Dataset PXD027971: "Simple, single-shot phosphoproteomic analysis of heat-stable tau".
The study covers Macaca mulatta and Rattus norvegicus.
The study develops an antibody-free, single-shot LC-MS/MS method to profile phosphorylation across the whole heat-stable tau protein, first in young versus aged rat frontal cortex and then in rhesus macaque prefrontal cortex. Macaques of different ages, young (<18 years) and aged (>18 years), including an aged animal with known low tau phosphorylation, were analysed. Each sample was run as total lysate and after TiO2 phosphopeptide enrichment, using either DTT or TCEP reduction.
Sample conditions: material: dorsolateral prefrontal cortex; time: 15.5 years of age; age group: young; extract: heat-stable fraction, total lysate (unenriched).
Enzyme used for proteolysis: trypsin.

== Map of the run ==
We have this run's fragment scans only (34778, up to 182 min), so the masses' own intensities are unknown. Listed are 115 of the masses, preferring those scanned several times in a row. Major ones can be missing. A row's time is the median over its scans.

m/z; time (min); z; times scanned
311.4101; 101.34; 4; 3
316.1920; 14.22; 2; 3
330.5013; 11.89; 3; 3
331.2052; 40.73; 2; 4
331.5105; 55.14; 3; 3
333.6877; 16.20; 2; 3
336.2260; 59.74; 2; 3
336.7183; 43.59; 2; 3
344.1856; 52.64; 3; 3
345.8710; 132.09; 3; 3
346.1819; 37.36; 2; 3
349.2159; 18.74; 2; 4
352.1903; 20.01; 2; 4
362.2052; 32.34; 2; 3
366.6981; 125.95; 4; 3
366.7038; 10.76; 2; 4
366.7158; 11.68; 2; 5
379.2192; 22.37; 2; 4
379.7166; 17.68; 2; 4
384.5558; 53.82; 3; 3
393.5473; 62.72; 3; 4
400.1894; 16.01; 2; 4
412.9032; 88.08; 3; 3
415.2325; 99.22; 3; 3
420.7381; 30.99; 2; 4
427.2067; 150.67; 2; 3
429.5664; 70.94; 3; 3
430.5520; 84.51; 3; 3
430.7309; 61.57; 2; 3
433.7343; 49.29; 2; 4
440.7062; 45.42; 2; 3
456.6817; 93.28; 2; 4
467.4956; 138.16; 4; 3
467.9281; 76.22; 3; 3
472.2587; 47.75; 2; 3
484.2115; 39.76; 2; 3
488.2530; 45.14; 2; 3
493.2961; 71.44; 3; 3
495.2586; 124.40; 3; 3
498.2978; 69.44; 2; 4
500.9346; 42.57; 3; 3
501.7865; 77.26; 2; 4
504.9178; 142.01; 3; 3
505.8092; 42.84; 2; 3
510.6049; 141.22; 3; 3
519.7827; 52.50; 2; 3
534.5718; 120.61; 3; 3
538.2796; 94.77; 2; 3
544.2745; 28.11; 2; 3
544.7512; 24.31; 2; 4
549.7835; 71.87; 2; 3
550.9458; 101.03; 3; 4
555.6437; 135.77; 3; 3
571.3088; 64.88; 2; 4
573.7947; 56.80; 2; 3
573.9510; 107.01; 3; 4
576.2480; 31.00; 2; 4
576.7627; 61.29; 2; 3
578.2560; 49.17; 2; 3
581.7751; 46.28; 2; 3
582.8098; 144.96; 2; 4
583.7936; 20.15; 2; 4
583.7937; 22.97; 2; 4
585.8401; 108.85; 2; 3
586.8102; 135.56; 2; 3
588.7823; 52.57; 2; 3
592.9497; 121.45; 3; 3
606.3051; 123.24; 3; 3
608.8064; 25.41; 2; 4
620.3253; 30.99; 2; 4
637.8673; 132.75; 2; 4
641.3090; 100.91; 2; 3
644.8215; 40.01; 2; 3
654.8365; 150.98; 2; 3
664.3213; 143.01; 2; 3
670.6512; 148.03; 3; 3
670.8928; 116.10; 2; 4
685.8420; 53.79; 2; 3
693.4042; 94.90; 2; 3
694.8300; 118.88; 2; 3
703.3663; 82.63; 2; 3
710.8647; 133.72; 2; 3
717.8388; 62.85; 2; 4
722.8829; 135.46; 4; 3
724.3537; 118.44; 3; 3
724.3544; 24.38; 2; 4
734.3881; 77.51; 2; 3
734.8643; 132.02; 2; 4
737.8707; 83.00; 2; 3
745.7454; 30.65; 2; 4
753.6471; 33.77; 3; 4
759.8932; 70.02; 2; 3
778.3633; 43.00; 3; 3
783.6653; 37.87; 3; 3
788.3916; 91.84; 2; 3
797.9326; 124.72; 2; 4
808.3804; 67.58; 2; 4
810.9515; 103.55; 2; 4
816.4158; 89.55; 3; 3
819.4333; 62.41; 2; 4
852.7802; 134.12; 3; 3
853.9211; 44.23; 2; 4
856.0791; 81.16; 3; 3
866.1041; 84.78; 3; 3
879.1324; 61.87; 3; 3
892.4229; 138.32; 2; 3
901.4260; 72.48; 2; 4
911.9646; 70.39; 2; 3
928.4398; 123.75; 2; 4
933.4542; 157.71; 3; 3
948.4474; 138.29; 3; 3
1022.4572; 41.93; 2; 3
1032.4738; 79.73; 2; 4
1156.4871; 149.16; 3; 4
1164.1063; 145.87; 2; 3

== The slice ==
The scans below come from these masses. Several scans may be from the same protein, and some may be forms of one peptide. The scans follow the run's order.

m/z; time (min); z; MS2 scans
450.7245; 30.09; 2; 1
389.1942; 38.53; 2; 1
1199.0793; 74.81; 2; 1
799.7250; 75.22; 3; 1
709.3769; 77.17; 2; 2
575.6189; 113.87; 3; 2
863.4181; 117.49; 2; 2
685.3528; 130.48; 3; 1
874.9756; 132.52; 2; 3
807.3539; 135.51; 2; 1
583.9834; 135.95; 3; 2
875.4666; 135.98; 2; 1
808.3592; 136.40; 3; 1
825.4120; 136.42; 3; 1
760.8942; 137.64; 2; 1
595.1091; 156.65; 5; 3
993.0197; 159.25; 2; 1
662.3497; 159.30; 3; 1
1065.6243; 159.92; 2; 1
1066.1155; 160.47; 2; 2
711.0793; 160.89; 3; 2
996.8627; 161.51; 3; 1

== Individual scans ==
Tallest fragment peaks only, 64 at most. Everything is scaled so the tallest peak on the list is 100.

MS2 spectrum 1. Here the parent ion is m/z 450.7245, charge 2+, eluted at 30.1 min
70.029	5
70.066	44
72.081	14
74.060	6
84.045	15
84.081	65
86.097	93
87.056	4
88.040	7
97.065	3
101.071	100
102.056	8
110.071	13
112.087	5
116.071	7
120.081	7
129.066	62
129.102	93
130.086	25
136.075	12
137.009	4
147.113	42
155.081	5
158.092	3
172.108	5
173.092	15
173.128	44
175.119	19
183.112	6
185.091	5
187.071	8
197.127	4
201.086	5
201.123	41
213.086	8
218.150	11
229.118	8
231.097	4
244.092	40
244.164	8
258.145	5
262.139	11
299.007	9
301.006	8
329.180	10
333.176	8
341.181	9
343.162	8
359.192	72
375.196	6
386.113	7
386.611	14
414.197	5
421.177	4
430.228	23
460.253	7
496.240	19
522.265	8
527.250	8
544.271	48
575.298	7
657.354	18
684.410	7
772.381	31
Peak assignments:
- 70.066: P immonium
- 84.081: K-NH3 immonium
- 86.097: L/I immonium
- 87.056: N immonium
- 88.040: D immonium
- 101.071: a2+
- 129.066: b2+
- 129.102: y1-H2O+
- 130.086: y1-NH3+
- 147.113: y1+
- 185.091: internal-PD-CO
- 187.071: internal-AD
- 201.123: internal-DI-CO
- 213.086: internal-PD
- 229.118: internal-DI
- 244.092: b3+
- 262.139: y2+
- 329.180: y6++
- 341.181: y3-H2O+
- 343.162: internal-DIN
- 359.192: y3+
- 414.197: internal-ADIN
- 430.228: y4+
- 544.271: y5+
- 657.354: y6+
- 772.381: y7+
ID: GADINAPDK, very strong, 99%
Protein: Myotrophin (MTPN, F7H568)

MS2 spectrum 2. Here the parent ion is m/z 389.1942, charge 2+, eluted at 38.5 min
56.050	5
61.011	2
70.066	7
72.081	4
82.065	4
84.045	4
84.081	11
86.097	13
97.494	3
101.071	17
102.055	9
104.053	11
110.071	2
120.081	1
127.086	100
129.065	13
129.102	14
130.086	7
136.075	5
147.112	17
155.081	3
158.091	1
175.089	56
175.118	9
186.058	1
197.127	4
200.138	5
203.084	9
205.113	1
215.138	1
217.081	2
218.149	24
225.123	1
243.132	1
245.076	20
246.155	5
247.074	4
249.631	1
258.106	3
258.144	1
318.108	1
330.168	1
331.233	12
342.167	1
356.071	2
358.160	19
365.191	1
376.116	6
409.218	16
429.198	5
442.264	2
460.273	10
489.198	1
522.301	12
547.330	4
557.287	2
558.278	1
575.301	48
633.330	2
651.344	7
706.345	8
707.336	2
Peak assignments:
- 84.045: E-H2O immonium
- 84.081: K-NH3 immonium
- 86.097: L/I immonium
- 102.055: E immonium
- 104.053: M immonium
- 129.102: y1-H2O+
- 130.086: y1-NH3+
- 147.112: y1+
- 175.089: a2+
- 200.138: y2-H2O+
- 203.084: b2+
- 218.149: y2+
- 318.108: b3+
- 331.233: y3+
- 358.160: internal-DEI
- 429.198: internal-ADEI
- 442.264: y4-H2O+
- 460.273: y4+
- 557.287: y5-H2O+
- 558.278: y5-NH3+
- 575.301: y5+
ID: MADEIAK, moderate, 80%; else something unlisted, very weak, 20%
Protein: Histidine triad nucleotide-binding protein 1 (HINT1, F6R248), if the peptide is right

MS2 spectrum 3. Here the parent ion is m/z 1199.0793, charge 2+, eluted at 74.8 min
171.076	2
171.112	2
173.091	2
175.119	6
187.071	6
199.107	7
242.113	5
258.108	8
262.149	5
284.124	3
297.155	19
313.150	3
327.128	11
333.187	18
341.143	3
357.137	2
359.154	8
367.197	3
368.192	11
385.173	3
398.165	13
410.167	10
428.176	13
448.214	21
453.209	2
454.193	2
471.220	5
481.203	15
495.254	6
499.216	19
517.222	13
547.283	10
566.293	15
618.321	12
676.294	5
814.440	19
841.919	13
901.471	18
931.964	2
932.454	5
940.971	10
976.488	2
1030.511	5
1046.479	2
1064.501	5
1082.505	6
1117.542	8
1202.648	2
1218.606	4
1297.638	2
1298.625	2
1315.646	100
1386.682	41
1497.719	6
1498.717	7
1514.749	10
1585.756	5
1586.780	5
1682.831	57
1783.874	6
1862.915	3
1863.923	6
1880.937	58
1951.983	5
Peak assignments:
- 171.112: internal-VA
- 173.091: internal-AT
- 175.119: y1+
- 187.071: b2+
- 199.107: internal-PT
- 258.108: b3+
- 262.149: y2+
- 297.155: internal-PAQ
- 333.187: y3+
- 341.143: b4-H2O+
- 359.154: b4+
- 367.197: internal-APTP
- 368.192: internal-PAQA
- 428.176: b5-H2O+
- 448.214: y4+
- 495.254: internal-PTPAQ
- 499.216: b6-H2O+
- 517.222: b6+
- 547.283: y5+
- 566.293: internal-PTPAQA
- 618.321: y6+
- 814.440: y8+
- 841.919: y17++
- 901.471: y9+
- 931.964: y19-H2O++
- 932.454: y19-NH3++
- 940.971: y19++
- 976.488: y20++
- 1030.511: y10+
- 1064.501: b12-H2O+
- 1082.505: b12+
- 1117.542: y11+
- 1218.606: y12+
- 1297.638: y13-H2O+
- 1298.625: y13-NH3+
- 1315.646: y13+
- 1386.682: y14+
- 1497.719: y15-NH3+
- 1498.717: y15-NH3+ isotope
- 1514.749: y15+
- 1585.756: y16+
- 1682.831: y17+
- 1783.874: y18+
- 1862.915: y19-H2O+
- 1863.923: y19-NH3+
- 1880.937: y19+
- 1951.983: y20+
ID: DAATSAPTPAQAPTSESPVAVDASR, very strong, 99%
Protein: Sulfhydryl oxidase (GFER, A0A5F8AKU0)

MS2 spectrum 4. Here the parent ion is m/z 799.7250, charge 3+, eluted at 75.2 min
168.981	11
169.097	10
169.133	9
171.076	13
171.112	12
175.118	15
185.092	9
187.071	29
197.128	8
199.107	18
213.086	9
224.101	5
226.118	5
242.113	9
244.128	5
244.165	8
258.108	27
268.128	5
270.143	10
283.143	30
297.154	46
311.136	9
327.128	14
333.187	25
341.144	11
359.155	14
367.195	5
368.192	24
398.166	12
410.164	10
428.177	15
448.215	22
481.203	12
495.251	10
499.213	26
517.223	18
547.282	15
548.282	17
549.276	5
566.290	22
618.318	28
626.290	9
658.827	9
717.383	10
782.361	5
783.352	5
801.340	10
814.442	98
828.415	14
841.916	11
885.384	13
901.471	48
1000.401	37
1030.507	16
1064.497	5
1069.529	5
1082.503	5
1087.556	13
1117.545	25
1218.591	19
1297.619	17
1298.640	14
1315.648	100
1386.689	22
Same neutral mass as scan 3, at another charge and at about the same time. The peaks in common include that scan's y8+, y9+, y10+, y11+, y12+, y13+, y14+ and y17++.
Peak assignments:
- 169.097: internal-AP
- 169.133: internal-PV-CO
- 171.112: internal-VA
- 175.118: y1+
- 185.092: internal-SP
- 187.071: b2+
- 197.128: internal-PV
- 199.107: internal-PT
- 226.118: internal-AAT-H2O
- 244.128: internal-AAT
- 258.108: b3+
- 270.143: internal-APT
- 297.154: internal-PAQ
- 333.187: y3+
- 341.144: b4-H2O+
- 359.155: b4+
- 367.195: internal-APTP
- 368.192: internal-PAQA
- 428.177: b5-H2O+
- 448.215: y4+
- 495.251: internal-PTPAQ
- 499.213: b6-H2O+
- 517.223: b6+
- 547.282: y5+
- 566.290: internal-PTPAQA
- 618.318: y6+
- 717.383: y7+
- 814.442: y8+
- 841.916: y17++
- 901.471: y9+
- 1030.507: y10+
- 1064.497: b12-H2O+
- 1082.503: b12+
- 1117.545: y11+
- 1218.591: y12+
- 1315.648: y13+
- 1386.689: y14+
ID: DAATSAPTPAQAPTSESPVAVDASR, very strong, 99%
Protein: Sulfhydryl oxidase (GFER, A0A5F8AKU0)

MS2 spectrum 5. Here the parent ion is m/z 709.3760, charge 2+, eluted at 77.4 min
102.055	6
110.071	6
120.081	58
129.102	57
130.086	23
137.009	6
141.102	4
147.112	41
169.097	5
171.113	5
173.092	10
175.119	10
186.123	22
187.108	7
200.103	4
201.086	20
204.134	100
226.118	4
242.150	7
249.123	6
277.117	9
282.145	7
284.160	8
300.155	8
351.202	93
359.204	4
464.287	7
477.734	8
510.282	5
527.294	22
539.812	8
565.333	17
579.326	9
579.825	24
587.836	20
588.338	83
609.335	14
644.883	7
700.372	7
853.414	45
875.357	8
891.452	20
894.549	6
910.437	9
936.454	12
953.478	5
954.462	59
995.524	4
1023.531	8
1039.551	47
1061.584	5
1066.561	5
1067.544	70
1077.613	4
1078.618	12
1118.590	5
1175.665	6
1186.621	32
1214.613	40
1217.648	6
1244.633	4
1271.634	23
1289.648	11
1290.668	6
Peak assignments:
- 120.081: F immonium
- 129.102: y1-H2O+
- 130.086: y1-NH3+
- 147.112: y1+
- 171.113: internal-VA
- 173.092: a2+
- 186.123: y2-H2O+
- 187.108: y2-NH3+
- 201.086: b2+
- 204.134: y2+
- 282.145: b3-H2O+
- 300.155: b3+
- 351.202: y3+
- 464.287: y4+
- 477.734: b10++
- 527.294: b5+
- 565.333: y5+
- 609.335: y12++
- 700.372: p-H2O++
- 853.414: b9+
- 891.452: y9+
- 936.454: b10-H2O+
- 954.462: b10+
- 1039.551: a11+
- 1067.544: b11+
- 1118.590: y11+
- 1186.621: a12+
- 1214.613: b12+
- 1271.634: b13+
ID: AQ(+0.98)VARPGGDTIFGK, very strong, 98%
Protein: Histidine triad nucleotide-binding protein 1 (HINT1, F6R248)

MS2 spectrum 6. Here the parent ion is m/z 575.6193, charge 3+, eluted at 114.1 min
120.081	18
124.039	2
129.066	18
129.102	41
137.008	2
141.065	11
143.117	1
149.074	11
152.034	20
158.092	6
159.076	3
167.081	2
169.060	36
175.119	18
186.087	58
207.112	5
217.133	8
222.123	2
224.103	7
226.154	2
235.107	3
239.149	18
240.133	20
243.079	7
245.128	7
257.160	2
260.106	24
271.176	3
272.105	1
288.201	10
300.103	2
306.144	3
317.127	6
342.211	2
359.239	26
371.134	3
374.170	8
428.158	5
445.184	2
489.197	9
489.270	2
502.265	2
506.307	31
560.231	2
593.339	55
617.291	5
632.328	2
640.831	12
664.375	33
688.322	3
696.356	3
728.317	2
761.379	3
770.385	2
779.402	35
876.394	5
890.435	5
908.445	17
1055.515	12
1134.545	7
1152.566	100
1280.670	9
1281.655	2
Peak assignments:
- 120.081: F immonium
- 141.065: internal-AS-H2O
- 158.092: a2+
- 159.076: internal-AS
- 169.060: b2-NH3+
- 175.119: y1+
- 186.087: b2+
- 207.112: internal-SF-CO
- 217.133: internal-PF-CO
- 226.154: internal-KP
- 235.107: internal-SF
- 245.128: internal-PF
- 257.160: internal-QK
- 260.106: internal-QM
- 271.176: y2-NH3+
- 288.201: y2+
- 300.103: b3-NH3+
- 306.144: internal-ASF
- 317.127: b3+
- 342.211: y3-NH3+
- 359.239: y3+
- 374.170: internal-PFE
- 428.158: b4-NH3+
- 445.184: b4+
- 489.197: internal-PFED
- 502.265: internal-KPFE
- 506.307: y4+
- 560.231: internal-PFEDA
- 593.339: y5+
- 640.831: y11++
- 664.375: y6+
- 696.356: y12-NH3++
- 770.385: y13++
- 779.402: y7+
- 890.435: y8-H2O+
- 908.445: y8+
- 1055.515: y9+
- 1134.545: y10-H2O+
- 1152.566: y10+
- 1280.670: y11+
ID: GQMQKPFEDASFALR, very strong, 99%
Protein: Peptidyl-prolyl cis-trans isomerase (PIN1, I2CYP4)

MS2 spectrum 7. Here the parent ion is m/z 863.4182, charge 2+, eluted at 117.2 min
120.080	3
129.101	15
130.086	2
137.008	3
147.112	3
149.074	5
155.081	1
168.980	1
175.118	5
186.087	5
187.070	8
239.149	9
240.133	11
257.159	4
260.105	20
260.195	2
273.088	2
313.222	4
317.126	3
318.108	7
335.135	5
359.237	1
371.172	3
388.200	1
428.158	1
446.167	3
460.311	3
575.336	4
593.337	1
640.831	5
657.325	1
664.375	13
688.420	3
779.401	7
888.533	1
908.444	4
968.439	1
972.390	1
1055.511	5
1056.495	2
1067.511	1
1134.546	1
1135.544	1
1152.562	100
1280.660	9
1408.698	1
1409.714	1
Relative to scan 6, the neutral mass is about 0.99 Da heavier. Shared peaks include scan 6's y5+, y6+, y7+, y8+, y9+, y10+, y11+ and y11++. Moved by the same mass: that scan's b4+ to 446.167.
Peak assignments:
- 120.080: F immonium
- 175.118: y1+
- 186.087: b2+
- 187.070: internal-DA
- 260.105: internal-QM
- 317.126: b3+
- 359.237: y3+
- 428.158: b4-H2O+
- 446.167: b4+
- 593.337: y5+
- 640.831: y11++
- 664.375: y6+
- 779.401: y7+
- 908.444: y8+
- 1055.511: y9+
- 1134.546: y10-H2O+
- 1135.544: y10-NH3+
- 1152.562: y10+
- 1280.660: y11+
ID: GQMQ(+0.98)KPFEDASFALR, weak, 50%; else GQ(+0.98)MQKPFEDASFALR, weak, 45%
Protein: Peptidyl-prolyl cis-trans isomerase (PIN1, I2CYP4)

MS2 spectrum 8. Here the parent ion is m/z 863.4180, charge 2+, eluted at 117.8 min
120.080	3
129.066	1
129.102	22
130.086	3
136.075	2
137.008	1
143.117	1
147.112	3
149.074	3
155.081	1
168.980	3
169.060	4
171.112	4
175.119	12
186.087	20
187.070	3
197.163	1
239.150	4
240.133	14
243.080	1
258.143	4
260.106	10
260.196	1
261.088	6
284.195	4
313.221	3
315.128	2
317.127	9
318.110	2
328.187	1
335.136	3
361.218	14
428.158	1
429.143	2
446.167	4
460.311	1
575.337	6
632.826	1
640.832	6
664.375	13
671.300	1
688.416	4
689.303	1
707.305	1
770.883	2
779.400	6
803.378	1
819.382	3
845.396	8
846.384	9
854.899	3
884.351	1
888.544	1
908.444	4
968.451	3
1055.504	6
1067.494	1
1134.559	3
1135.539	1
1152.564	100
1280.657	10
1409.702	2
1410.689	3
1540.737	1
Compared with scan 6, this peptide measures about 0.99 Da heavier. Recurring here: scan 6's y1+, y6+, y7+, y8+, y9+, y10+, y11+ and y11++. Shifted by that mass: scan 6's b4+ to 446.167.
Peak assignments:
- 120.080: F immonium
- 169.060: b2-NH3+
- 175.119: y1+
- 186.087: b2+
- 187.070: internal-DA
- 258.143: internal-Q(+0.98)K
- 260.106: internal-QM
- 261.088: internal-MQ(+0.98)
- 317.127: b3+
- 428.158: b4-H2O+
- 429.143: b4-NH3+
- 446.167: b4+
- 640.832: y11++
- 664.375: y6+
- 779.400: y7+
- 854.899: p-NH3++
- 908.444: y8+
- 1055.504: y9+
- 1134.559: y10-H2O+
- 1135.539: y10-NH3+
- 1152.564: y10+
- 1280.657: y11+
- 1409.702: y12+
- 1540.737: y13+
ID: GQMQ(+0.98)KPFEDASFALR, very strong, 99%
Protein: Peptidyl-prolyl cis-trans isomerase (PIN1, I2CYP4)

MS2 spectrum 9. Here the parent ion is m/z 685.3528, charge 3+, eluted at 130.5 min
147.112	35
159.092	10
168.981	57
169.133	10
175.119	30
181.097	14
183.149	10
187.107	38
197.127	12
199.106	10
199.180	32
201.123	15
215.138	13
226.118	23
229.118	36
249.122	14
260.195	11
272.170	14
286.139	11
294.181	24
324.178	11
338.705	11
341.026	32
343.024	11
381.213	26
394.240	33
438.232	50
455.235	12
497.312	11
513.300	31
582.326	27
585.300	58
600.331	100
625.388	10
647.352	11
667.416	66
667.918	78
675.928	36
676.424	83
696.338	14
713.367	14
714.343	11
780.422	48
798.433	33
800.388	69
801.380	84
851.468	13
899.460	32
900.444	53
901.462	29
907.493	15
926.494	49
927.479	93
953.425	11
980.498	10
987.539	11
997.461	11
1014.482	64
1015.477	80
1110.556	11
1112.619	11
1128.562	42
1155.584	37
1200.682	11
Peak assignments: nothing assigned
ID: unassigned

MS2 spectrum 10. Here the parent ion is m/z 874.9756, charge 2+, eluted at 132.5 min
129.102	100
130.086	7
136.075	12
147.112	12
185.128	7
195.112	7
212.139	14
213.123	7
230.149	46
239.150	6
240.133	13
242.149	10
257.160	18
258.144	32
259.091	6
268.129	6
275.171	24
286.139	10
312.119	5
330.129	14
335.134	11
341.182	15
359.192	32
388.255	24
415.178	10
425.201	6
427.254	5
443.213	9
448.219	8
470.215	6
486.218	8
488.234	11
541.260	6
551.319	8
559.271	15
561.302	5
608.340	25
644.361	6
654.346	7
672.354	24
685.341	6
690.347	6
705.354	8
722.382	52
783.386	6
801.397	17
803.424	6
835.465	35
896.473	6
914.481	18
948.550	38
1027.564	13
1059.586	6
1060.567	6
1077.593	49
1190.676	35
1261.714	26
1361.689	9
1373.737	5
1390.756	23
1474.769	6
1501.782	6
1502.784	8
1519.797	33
Peak assignments:
- 129.102: y1-H2O+
- 130.086: y1-NH3+
- 136.075: Y immonium
- 147.112: y1+
- 185.128: internal-AL
- 212.139: b2-H2O+
- 213.123: b2-NH3+
- 230.149: b2+
- 242.149: internal-IQ
- 257.160: y2-H2O+
- 258.144: y2-NH3+
- 259.091: internal-EE
- 275.171: y2+
- 312.119: internal-EEA-H2O
- 330.129: internal-EEA
- 335.134: internal-NGY
- 341.182: b3-H2O+
- 359.192: b3+
- 388.255: y3+
- 427.254: internal-ALEL
- 443.213: internal-EEAL
- 448.219: internal-INGY
- 488.234: b4+
- 541.260: b5-H2O+
- 551.319: y4+
- 559.271: b5+
- 608.340: y5+
- 644.361: a6+
- 654.346: b6-H2O+
- 672.354: b6+
- 705.354: y6-NH3+
- 722.382: y6+
- 783.386: b7-H2O+
- 801.397: b7+
- 835.465: y7+
- 896.473: b8-H2O+
- 914.481: b8+
- 948.550: y8+
- 1027.564: b9+
- 1059.586: y9-H2O+
- 1060.567: y9-NH3+
- 1077.593: y9+
- 1190.676: y10+
- 1261.714: y11+
- 1361.689: b12+
- 1373.737: y12-NH3+
- 1390.756: y12+
- 1474.769: b13+
- 1501.782: y13-H2O+
- 1502.784: y13-NH3+
- 1519.797: y13+
ID: TKEEALELINGYIQK, very strong, 99%
Protein: Peptidyl-prolyl cis-trans isomerase (PIN1, I2CYP4)

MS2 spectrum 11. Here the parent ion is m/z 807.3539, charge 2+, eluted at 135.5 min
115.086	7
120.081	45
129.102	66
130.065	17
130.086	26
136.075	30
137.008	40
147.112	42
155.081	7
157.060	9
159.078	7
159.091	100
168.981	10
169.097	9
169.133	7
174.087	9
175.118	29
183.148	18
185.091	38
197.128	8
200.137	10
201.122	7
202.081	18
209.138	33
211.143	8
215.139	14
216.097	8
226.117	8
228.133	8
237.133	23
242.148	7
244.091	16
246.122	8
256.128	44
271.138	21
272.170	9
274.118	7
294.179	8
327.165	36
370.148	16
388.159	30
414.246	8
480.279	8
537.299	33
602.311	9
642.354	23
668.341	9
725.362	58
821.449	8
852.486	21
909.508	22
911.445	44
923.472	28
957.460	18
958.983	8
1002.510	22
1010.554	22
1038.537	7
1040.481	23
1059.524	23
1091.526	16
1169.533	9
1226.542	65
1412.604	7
Peak assignments:
- 129.102: y1-H2O+
- 130.086: y1-NH3+
- 136.075: Y immonium
- 147.112: y1+
- 159.091: W immonium
- 174.087: a2+
- 202.081: b2+
- 370.148: b3-H2O+
- 388.159: b3+
- 480.279: y4+
- 537.299: y5+
- 668.341: y6+
- 725.362: y7+
- 911.445: y8+
- 1040.481: y9+
- 1169.533: y10+
- 1226.542: y11+
ID: NSWGEEWGMGGYIK, very strong, 99%
Protein: Cathepsin L1 preproprotein (CTSL1, H9EX37)

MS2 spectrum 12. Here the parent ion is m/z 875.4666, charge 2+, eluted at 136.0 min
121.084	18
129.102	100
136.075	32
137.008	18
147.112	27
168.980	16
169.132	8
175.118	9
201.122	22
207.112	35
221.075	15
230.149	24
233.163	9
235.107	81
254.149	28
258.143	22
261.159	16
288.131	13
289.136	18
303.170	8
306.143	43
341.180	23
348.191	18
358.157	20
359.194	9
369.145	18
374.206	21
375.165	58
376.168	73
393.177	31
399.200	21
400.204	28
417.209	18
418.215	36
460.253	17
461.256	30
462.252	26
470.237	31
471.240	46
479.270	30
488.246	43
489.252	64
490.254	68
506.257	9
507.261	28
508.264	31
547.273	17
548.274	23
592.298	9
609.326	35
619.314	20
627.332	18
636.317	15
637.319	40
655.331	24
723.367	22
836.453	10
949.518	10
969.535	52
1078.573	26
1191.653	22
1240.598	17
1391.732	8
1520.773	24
Against scan 10, this peptide measures about 0.98 Da heavier. Recurring here: that scan's b2+, b3+ and y1+. Moved by the same mass: that scan's y5+ to 609.326, y6+ to 723.367, y7+ to 836.453, y8+ to 949.518, y9+ to 1078.573.
Peak assignments:
- 129.102: y1-H2O+
- 136.075: Y immonium
- 147.112: y1+
- 230.149: b2+
- 258.143: y2-H2O+
- 341.180: b3-H2O+
- 359.194: b3+
- 592.298: y5-NH3+
- 609.326: y5+
- 655.331: b6-NH3+
- 723.367: y6+
- 836.453: y7+
- 949.518: y8+
- 1078.573: y9+
- 1191.653: y10+
- 1391.732: y12+
- 1520.773: y13+
ID: TKEEALELINGYIQ(+0.98)K, strong, 95%
Protein: Peptidyl-prolyl cis-trans isomerase (PIN1, I2CYP4)

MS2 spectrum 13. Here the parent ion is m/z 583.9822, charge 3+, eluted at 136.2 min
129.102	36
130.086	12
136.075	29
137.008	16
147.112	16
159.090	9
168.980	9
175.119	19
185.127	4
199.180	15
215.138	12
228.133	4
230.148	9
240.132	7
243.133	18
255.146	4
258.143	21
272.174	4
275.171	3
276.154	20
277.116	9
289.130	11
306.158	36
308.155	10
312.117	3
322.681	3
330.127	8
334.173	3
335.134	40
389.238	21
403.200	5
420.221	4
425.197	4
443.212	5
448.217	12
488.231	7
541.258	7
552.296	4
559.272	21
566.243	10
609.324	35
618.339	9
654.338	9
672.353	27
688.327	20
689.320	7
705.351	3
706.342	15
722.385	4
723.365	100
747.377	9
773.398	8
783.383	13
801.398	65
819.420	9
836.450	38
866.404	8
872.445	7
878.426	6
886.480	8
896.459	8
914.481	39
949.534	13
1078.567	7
Same neutral mass as scan 12, in a different charge state and at about the same time. The peaks in common include that scan's b2+, y1+, y5+, y6+, y7+, y8+ and y9+.
Peak assignments:
- 129.102: y1-H2O+
- 130.086: y1-NH3+
- 136.075: Y immonium
- 147.112: y1+
- 185.127: internal-AL
- 215.138: internal-LE-CO
- 228.133: internal-IN
- 230.148: b2+
- 243.133: internal-LE
- 258.143: y2-H2O+
- 276.154: y2+
- 312.117: internal-EEA-H2O
- 330.127: internal-EEA
- 334.173: internal-GYI
- 335.134: internal-NGY
- 389.238: y3+
- 443.212: internal-EEAL
- 448.217: internal-INGY
- 488.231: b4+
- 541.258: b5-H2O+
- 552.296: y4+
- 559.272: b5+
- 609.324: y5+
- 654.338: b6-H2O+
- 672.353: b6+
- 706.342: y6-NH3+
- 723.365: y6+
- 773.398: a7+
- 783.383: b7-H2O+
- 801.398: b7+
- 819.420: y7-NH3+
- 836.450: y7+
- 886.480: a8+
- 896.459: b8-H2O+
- 914.481: b8+
- 949.534: y8+
- 1078.567: y9+
ID: TKEEALELINGYIQ(+0.98)K, very strong, 99%
Protein: Peptidyl-prolyl cis-trans isomerase (PIN1, I2CYP4)

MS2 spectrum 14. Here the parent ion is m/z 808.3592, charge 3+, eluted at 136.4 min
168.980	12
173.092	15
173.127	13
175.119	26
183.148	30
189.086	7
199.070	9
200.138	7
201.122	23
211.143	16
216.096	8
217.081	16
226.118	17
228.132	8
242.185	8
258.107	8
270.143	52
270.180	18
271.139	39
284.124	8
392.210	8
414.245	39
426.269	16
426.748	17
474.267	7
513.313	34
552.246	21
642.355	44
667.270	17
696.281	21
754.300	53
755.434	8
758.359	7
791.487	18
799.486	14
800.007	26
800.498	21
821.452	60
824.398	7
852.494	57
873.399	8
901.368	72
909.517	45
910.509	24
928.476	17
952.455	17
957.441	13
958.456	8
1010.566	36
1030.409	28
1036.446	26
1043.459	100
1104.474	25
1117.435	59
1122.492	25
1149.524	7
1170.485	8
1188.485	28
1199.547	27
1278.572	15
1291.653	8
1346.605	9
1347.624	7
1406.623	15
Peak assignments:
- 200.138: y2-H2O+
- 201.122: y2-NH3+
- 242.185: b2+
- 392.210: y4+
- 552.246: y5+
- 667.270: y6+
- 754.300: y7+
- 901.368: y8+
- 1030.409: y9+
- 1104.474: b10-H2O+
- 1117.435: y10+
- 1122.492: b10+
- 1188.485: y11+
ID: IKSGEEDFESLASQ(+0.98)FSDC(+57.02)SSAK, strong, 90%
Protein: Peptidyl-prolyl cis-trans isomerase (PIN1, I2CYP4)

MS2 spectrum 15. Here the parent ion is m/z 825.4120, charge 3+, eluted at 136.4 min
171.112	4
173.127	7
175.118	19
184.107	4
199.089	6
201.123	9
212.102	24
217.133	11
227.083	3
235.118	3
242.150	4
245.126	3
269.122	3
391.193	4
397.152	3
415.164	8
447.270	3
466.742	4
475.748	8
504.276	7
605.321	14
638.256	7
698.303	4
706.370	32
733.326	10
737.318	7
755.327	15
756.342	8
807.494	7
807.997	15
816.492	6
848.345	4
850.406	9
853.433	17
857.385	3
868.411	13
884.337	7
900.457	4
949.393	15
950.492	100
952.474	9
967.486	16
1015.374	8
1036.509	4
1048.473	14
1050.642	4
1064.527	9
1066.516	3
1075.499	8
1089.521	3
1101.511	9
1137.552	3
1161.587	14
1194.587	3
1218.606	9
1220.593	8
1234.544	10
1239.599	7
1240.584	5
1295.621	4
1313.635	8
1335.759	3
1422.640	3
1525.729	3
Peak assignments:
- 175.118: y1+
- 184.107: internal-PN-CO
- 212.102: internal-PN
- 217.133: internal-PF-CO
- 235.118: internal-PH
- 245.126: internal-PF
- 269.122: internal-GPN
- 391.193: y3+
- 447.270: internal-PHVI
- 466.742: y8-H2O++
- 475.748: y8++
- 504.276: y4+
- 605.321: y5+
- 638.256: b5-H2O+
- 706.370: y6+
- 737.318: b6-H2O+
- 755.327: b6+
- 850.406: b7-H2O+
- 853.433: y7+
- 868.411: b7+
- 950.492: y8+
- 967.486: b8+
- 1036.509: b9-H2O+
- 1064.527: y9+
- 1137.552: b10-H2O+
- 1161.587: y10+
- 1218.606: y11+
- 1239.599: b11-NH3+
- 1295.621: b12-H2O+
- 1313.635: b12+
ID: EYQ(+0.98)PHVIVSTTGPNPFTTLTDR, strong, 90%
Protein: Alpha-adducin (ADD1, G7MFT4)

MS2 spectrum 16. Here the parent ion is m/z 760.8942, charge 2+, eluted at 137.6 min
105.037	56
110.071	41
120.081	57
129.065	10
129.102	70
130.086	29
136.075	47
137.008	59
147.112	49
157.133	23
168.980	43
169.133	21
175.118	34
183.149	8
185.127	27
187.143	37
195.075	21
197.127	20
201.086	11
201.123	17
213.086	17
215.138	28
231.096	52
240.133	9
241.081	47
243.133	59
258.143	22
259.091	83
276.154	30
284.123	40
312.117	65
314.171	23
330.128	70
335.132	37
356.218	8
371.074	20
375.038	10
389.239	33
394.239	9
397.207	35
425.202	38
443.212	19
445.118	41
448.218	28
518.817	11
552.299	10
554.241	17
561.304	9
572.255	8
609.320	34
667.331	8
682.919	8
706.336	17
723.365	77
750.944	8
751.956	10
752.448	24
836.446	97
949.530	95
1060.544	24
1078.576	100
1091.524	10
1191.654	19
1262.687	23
Relative to scan 12, the neutral mass is about 229.14 Da lighter. The peaks in common include that scan's y1+, y5+, y6+, y7+, y8+, y9+ and y10+.
Peak assignments:
- 129.102: y1-H2O+
- 130.086: y1-NH3+
- 136.075: Y immonium
- 147.112: y1+
- 157.133: internal-AL-CO
- 185.127: internal-AL
- 201.086: internal-EA
- 215.138: internal-LE-CO
- 231.096: a2+
- 241.081: b2-H2O+
- 243.133: internal-LE
- 258.143: y2-H2O+
- 259.091: b2+
- 276.154: y2+
- 312.117: b3-H2O+
- 314.171: internal-EAL
- 330.128: b3+
- 335.132: internal-NGY
- 356.218: internal-LEL
- 389.239: y3+
- 425.202: b4-H2O+
- 443.212: b4+
- 448.218: internal-INGY
- 552.299: y4+
- 554.241: b5-H2O+
- 572.255: b5+
- 609.320: y5+
- 667.331: b6-H2O+
- 706.336: y6-NH3+
- 723.365: y6+
- 836.446: y7+
- 949.530: y8+
- 1078.576: y9+
- 1191.654: y10+
- 1262.687: y11+
ID: EEALELINGYIQ(+0.98)K, very strong, 99%
Protein: Peptidyl-prolyl cis-trans isomerase (PIN1, I2CYP4)

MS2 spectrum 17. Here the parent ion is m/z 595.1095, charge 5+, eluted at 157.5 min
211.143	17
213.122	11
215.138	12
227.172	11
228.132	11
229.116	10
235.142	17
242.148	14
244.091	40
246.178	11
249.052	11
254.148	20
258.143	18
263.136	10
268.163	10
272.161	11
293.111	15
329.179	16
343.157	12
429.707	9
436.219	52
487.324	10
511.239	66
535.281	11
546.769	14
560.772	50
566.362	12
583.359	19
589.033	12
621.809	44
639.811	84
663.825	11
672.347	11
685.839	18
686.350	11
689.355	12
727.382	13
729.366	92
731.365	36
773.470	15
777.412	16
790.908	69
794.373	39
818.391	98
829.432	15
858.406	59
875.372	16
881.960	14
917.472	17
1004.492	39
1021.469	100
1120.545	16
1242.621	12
Peak assignments:
- 211.143: internal-PL
- 215.138: internal-IT
- 227.172: internal-LL
- 228.132: internal-IN
- 229.116: internal-DI
- 235.142: internal-VY-CO
- 244.091: b3+
- 246.178: y2+
- 258.143: internal-SAV
- 263.136: internal-VY
- 293.111: internal-YE
- 343.157: internal-DIN
- 429.707: y8++
- 436.219: y4+
- 511.239: y9++
- 535.281: y5+
- 560.772: y10++
- 639.811: y12++
- 672.347: y6+
- 685.839: b13++
- 729.366: y7+
- 790.908: b15++
- 858.406: y8+
- 881.960: b17-H2O++
- 917.472: b18-H2O++
- 1021.469: y9+
- 1120.545: y10+
- 1242.621: y23-NH3++
ID: GADINAPDKHHITPLLSAVYEGHVSCVK, strong, 90%
Protein: Myotrophin (MTPN, F7H568)

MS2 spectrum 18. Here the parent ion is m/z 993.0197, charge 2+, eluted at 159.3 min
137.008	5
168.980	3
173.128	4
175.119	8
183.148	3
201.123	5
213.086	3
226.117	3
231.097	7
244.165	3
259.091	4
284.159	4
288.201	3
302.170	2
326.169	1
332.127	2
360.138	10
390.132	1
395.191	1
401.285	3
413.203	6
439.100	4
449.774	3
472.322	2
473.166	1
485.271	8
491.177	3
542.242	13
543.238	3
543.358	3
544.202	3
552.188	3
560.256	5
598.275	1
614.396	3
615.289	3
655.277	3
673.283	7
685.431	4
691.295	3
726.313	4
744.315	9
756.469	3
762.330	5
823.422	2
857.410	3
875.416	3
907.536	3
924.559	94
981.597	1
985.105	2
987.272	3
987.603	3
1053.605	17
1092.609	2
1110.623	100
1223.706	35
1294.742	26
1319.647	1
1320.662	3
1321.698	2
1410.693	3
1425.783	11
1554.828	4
Peak assignments:
- 173.128: a2+
- 175.119: y1+
- 201.123: b2+
- 213.086: internal-TE-H2O
- 231.097: internal-TE
- 259.091: internal-EE
- 284.159: b3-H2O+
- 288.201: y2+
- 302.170: b3+
- 332.127: internal-EMA
- 360.138: internal-TEE
- 390.132: internal-EEM
- 401.285: y3+
- 413.203: b4-H2O+
- 472.322: y4+
- 491.177: internal-TEEM
- 542.242: b5-H2O+
- 543.358: y5+
- 560.256: b5+
- 614.396: y6+
- 673.283: b6-H2O+
- 685.431: y7+
- 691.295: b6+
- 744.315: b7-H2O+
- 756.469: y8+
- 762.330: b7+
- 857.410: b8-H2O+
- 875.416: b8+
- 907.536: y10-NH3+
- 924.559: y10+
- 1053.605: y11+
- 1092.609: y12-H2O+
- 1110.623: y12+
- 1223.706: y13+
- 1294.742: y14+
- 1425.783: y15+
- 1554.828: y16+
ID: SLTEEMALGEPAAAAAALLR, very strong, 99%
Protein: Dickkopf-related protein 3 (DKK3, F6WNA0)

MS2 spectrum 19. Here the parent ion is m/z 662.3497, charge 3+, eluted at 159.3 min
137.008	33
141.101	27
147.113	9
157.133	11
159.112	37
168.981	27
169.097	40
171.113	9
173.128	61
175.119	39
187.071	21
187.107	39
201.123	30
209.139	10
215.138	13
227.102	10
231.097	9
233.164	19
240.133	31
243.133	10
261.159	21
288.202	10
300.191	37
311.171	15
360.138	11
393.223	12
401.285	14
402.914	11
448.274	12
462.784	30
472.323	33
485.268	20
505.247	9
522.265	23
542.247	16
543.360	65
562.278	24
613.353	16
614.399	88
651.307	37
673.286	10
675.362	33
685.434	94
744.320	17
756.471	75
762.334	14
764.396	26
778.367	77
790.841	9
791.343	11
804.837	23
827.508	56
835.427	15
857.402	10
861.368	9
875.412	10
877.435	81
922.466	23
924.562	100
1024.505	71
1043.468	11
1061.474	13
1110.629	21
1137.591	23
The same neutral mass as scan 18, at another charge and at about the same time. The peaks in common include scan 18's y3+, y4+, y5+, y6+, y7+, y8+, y10+ and y12+.
Peak assignments:
- 141.101: internal-PA-CO
- 169.097: internal-PA
- 171.113: internal-LG
- 173.128: a2+
- 175.119: y1+
- 187.071: internal-GE
- 201.123: b2+
- 215.138: internal-LT
- 227.102: internal-EP
- 231.097: internal-TE
- 240.133: internal-PAA
- 288.202: y2+
- 311.171: internal-PAAA
- 360.138: internal-TEE
- 401.285: y3+
- 462.784: y10++
- 472.323: y4+
- 542.247: b5-H2O+
- 543.360: y5+
- 614.399: y6+
- 673.286: b6-H2O+
- 685.434: y7+
- 744.320: b7-H2O+
- 756.471: y8+
- 762.334: b7+
- 827.508: y9+
- 857.402: b8-H2O+
- 875.412: b8+
- 924.562: y10+
- 1043.468: b10-H2O+
- 1061.474: b10+
- 1110.629: y12+
ID: SLTEEMALGEPAAAAAALLR, very strong, 99%
Protein: Dickkopf-related protein 3 (DKK3, F6WNA0)

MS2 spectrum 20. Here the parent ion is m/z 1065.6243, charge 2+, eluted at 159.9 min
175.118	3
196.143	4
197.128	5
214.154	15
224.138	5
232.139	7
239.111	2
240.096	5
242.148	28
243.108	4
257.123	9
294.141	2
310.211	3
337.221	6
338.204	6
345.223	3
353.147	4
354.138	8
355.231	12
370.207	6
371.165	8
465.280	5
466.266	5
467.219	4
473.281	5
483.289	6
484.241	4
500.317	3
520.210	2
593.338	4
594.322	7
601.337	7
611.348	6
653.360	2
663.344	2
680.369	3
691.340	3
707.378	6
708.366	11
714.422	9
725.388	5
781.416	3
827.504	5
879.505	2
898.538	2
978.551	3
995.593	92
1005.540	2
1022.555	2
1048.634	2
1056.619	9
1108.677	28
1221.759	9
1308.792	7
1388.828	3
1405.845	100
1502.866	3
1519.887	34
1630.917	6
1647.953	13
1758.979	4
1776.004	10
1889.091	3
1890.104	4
Peak assignments:
- 175.118: y1+
- 214.154: a2+
- 224.138: b2-H2O+
- 232.139: y2+
- 242.148: b2+
- 243.108: internal-QN
- 257.123: internal-QQ
- 337.221: b3-H2O+
- 338.204: b3-NH3+
- 345.223: y3+
- 355.231: b3+
- 370.207: internal-IQQ
- 371.165: internal-QQN
- 465.280: b4-H2O+
- 466.266: b4-NH3+
- 473.281: y4+
- 483.289: b4+
- 593.338: b5-H2O+
- 594.322: b5-NH3+
- 601.337: y5+
- 611.348: b5+
- 707.378: b6-H2O+
- 708.366: b6-NH3+
- 714.422: y6+
- 725.388: b6+
- 827.504: y7+
- 879.505: y16-H2O++
- 898.538: y8+
- 995.593: y9+
- 1022.555: b9+
- 1056.619: p-H2O++
- 1108.677: y10+
- 1221.759: y11+
- 1308.792: y12+
- 1388.828: y13-NH3+
- 1405.845: y13+
- 1502.866: y14-NH3+
- 1519.887: y14+
- 1630.917: y15-NH3+
- 1647.953: y15+
- 1758.979: y16-NH3+
- 1776.004: y16+
- 1889.091: y17+
- 1890.104: y17+ isotope
ID: QIIQQNPSLLPALLQQIGR, very strong, 99%
Protein: UV excision repair protein RAD23 (RAD23B, H9YX93)

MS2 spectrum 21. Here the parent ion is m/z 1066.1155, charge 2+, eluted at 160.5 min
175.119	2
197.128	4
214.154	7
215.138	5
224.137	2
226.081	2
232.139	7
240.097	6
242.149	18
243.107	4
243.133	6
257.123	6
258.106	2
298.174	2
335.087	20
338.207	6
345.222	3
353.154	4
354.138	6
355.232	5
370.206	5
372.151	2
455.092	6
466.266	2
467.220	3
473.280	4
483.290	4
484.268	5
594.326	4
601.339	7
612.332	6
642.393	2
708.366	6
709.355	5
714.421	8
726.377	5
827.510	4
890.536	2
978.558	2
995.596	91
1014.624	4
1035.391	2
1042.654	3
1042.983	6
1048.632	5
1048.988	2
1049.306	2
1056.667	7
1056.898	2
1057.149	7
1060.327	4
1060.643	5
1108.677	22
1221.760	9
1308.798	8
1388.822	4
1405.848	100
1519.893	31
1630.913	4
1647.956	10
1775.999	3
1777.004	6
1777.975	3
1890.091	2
Compared with scan 20, this peptide measures about 0.98 Da heavier. The peaks in common include scan 20's y7+, y9+, y10+, y11+, y12+, y13+, y14+ and y15+. Moved by the same mass: that scan's b4+ to 484.268, b5+ to 612.332, b6+ to 726.377, y16+ to 1777.004, y17+ to 1890.091.
Peak assignments:
- 175.119: y1+
- 214.154: a2+
- 215.138: internal-IQ(+0.98)-CO
- 224.137: b2-H2O+
- 232.139: y2+
- 242.149: b2+
- 243.107: internal-QN
- 243.133: internal-IQ(+0.98)
- 257.123: internal-QQ
- 258.106: internal-Q(+0.98)Q
- 298.174: internal-PSL
- 338.207: b3-NH3+
- 345.222: y3+
- 355.232: b3+
- 370.206: internal-LQQ
- 372.151: internal-Q(+0.98)QN
- 466.266: b4-H2O+
- 473.280: y4+
- 483.290: internal-LLQQ
- 484.268: b4+
- 594.326: b5-H2O+
- 601.339: y5+
- 612.332: b5+
- 708.366: b6-H2O+
- 709.355: b6-NH3+
- 714.421: y6+
- 726.377: b6+
- 827.510: y7+
- 978.558: y9-NH3+
- 995.596: y9+
- 1108.677: y10+
- 1221.760: y11+
- 1308.798: y12+
- 1388.822: y13-NH3+
- 1405.848: y13+
- 1519.893: y14+
- 1630.913: y15-NH3+
- 1647.956: y15+
- 1777.004: y16+
- 1890.091: y17+
ID: QIIQ(+0.98)QNPSLLPALLQQIGR, strong, 90%; else QIIQQ(+0.98)NPSLLPALLQQIGR, very weak, 10%
Protein: UV excision repair protein RAD23 (RAD23B, H9YX93)

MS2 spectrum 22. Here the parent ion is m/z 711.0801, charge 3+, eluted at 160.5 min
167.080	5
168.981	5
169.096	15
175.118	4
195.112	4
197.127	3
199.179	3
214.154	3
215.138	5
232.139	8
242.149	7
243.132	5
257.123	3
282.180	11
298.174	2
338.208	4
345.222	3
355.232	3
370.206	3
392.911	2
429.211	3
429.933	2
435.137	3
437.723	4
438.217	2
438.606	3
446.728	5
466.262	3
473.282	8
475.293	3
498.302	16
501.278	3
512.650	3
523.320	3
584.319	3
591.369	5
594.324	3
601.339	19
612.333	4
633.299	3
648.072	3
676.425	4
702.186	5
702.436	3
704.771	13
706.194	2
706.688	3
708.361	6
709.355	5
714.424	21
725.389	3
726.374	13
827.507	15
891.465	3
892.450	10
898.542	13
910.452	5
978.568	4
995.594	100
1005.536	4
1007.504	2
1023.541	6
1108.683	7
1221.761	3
Peak assignments:
- 169.096: internal-PA
- 175.118: y1+
- 214.154: a2+
- 232.139: y2+
- 242.149: b2+
- 257.123: internal-QQ
- 282.180: internal-LPA
- 298.174: internal-PSL
- 338.208: b3-NH3+
- 345.222: y3+
- 355.232: b3+
- 370.206: internal-LQQ
- 466.262: b4-NH3+
- 473.282: y4+
- 498.302: y9++
- 523.320: internal-PALLQ
- 594.324: b5-H2O+
- 601.339: y5+
- 612.333: b5+
- 708.361: b6-H2O+
- 709.355: b6-NH3+
- 714.424: y6+
- 726.374: b6+
- 827.507: y7+
- 892.450: b8-H2O+
- 898.542: y8+
- 910.452: b8+
- 978.568: y9-NH3+
- 995.594: y9+
- 1005.536: b9-H2O+
- 1023.541: b9+
- 1108.683: y10+
- 1221.761: y11+
ID: QIIQQ(+0.98)NPSLLPALLQQIGR, weak, 40%; else QIIQ(+0.98)QNPSLLPALLQQIGR, very weak, 35%; else Q(+0.98)IIQQNPSLLPALLQQIGR, very weak, 15%; else QIIQQN(+0.98)PSLLPALLQQIGR, very weak, 5%
Protein: UV excision repair protein RAD23 (RAD23B, H9YX93)

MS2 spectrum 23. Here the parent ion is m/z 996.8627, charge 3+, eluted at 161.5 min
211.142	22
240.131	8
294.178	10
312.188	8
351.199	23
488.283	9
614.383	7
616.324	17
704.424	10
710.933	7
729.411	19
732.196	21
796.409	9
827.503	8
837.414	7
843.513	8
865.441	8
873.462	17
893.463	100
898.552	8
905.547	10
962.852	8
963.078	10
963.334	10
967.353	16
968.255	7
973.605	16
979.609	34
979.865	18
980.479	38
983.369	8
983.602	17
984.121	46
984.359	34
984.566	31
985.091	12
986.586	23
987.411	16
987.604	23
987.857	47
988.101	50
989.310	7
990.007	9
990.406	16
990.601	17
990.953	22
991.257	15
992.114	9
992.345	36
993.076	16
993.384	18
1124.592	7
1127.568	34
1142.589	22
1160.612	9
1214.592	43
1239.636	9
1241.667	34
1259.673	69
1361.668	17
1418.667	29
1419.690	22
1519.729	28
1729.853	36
Peak assignments:
- 211.142: b2-NH3+
- 294.178: internal-PLT-H2O
- 312.188: internal-PLT
- 351.199: y3+
- 616.324: b6+
- 729.411: b7+
- 796.409: y8+
- 865.441: y17++
- 873.462: b9+
- 893.463: y9+
- 980.479: y10+
- 1127.568: y11+
- 1142.589: b12-H2O+
- 1160.612: b12+
- 1214.592: y12+
- 1241.667: b13-H2O+
- 1259.673: b13+
- 1361.668: y13+
- 1418.667: y14+
- 1519.729: y15+
- 1729.853: y17+
ID: KVDSSVLGSLSSVPLTGFSFSPGTSSLFGK, strong, 90%
Protein: Nuclear pore complex protein Nup50 (NUP50, F6YDF5)

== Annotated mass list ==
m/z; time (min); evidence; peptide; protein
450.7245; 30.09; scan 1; GADINAPDK; MTPN
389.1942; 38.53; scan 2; MADEIAK (uncertain); HINT1, if the peptide is right
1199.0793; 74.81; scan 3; DAATSAPTPAQAPTSESPVAVDASR; GFER
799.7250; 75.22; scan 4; DAATSAPTPAQAPTSESPVAVDASR; GFER
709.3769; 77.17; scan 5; AQ(+0.98)VARPGGDTIFGK; HINT1
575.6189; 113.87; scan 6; GQMQKPFEDASFALR; PIN1
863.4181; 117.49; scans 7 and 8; GQMQ(+0.98)KPFEDASFALR; PIN1
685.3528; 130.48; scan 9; unlabelled; -
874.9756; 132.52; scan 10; TKEEALELINGYIQK; PIN1
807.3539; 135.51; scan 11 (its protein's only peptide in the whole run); NSWGEEWGMGGYIK; CTSL1 (rests on one peptide)
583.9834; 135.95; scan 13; TKEEALELINGYIQ(+0.98)K; PIN1
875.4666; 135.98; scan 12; TKEEALELINGYIQ(+0.98)K; PIN1
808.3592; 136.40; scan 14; IKSGEEDFESLASQ(+0.98)FSDC(+57.02)SSAK; PIN1
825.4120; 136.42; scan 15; EYQ(+0.98)PHVIVSTTGPNPFTTLTDR; ADD1
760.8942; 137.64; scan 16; EEALELINGYIQ(+0.98)K; PIN1
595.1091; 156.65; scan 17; GADINAPDKHHITPLLSAVYEGHVSCVK; MTPN
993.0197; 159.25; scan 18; SLTEEMALGEPAAAAAALLR; DKK3
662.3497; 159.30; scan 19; SLTEEMALGEPAAAAAALLR; DKK3
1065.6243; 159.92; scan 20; QIIQQNPSLLPALLQQIGR; RAD23B
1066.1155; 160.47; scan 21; QIIQ(+0.98)QNPSLLPALLQQIGR (site uncertain); RAD23B
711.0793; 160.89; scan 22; QIIQQ(+0.98)NPSLLPALLQQIGR (site uncertain); RAD23B
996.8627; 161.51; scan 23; KVDSSVLGSLSSVPLTGFSFSPGTSSLFGK; NUP50

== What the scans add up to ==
- Scans 1 and 17: 2 peptides of Myotrophin (MTPN, F7H568). These scans cover residues 58-85 of its 118 residues.
- Scans 6, 7, 8, 10, 12, 13, 14 and 16: 4 peptides of Peptidyl-prolyl cis-trans isomerase (PIN1, I2CYP4). These scans cover residues 81-117 and 128-142 of its 163 residues.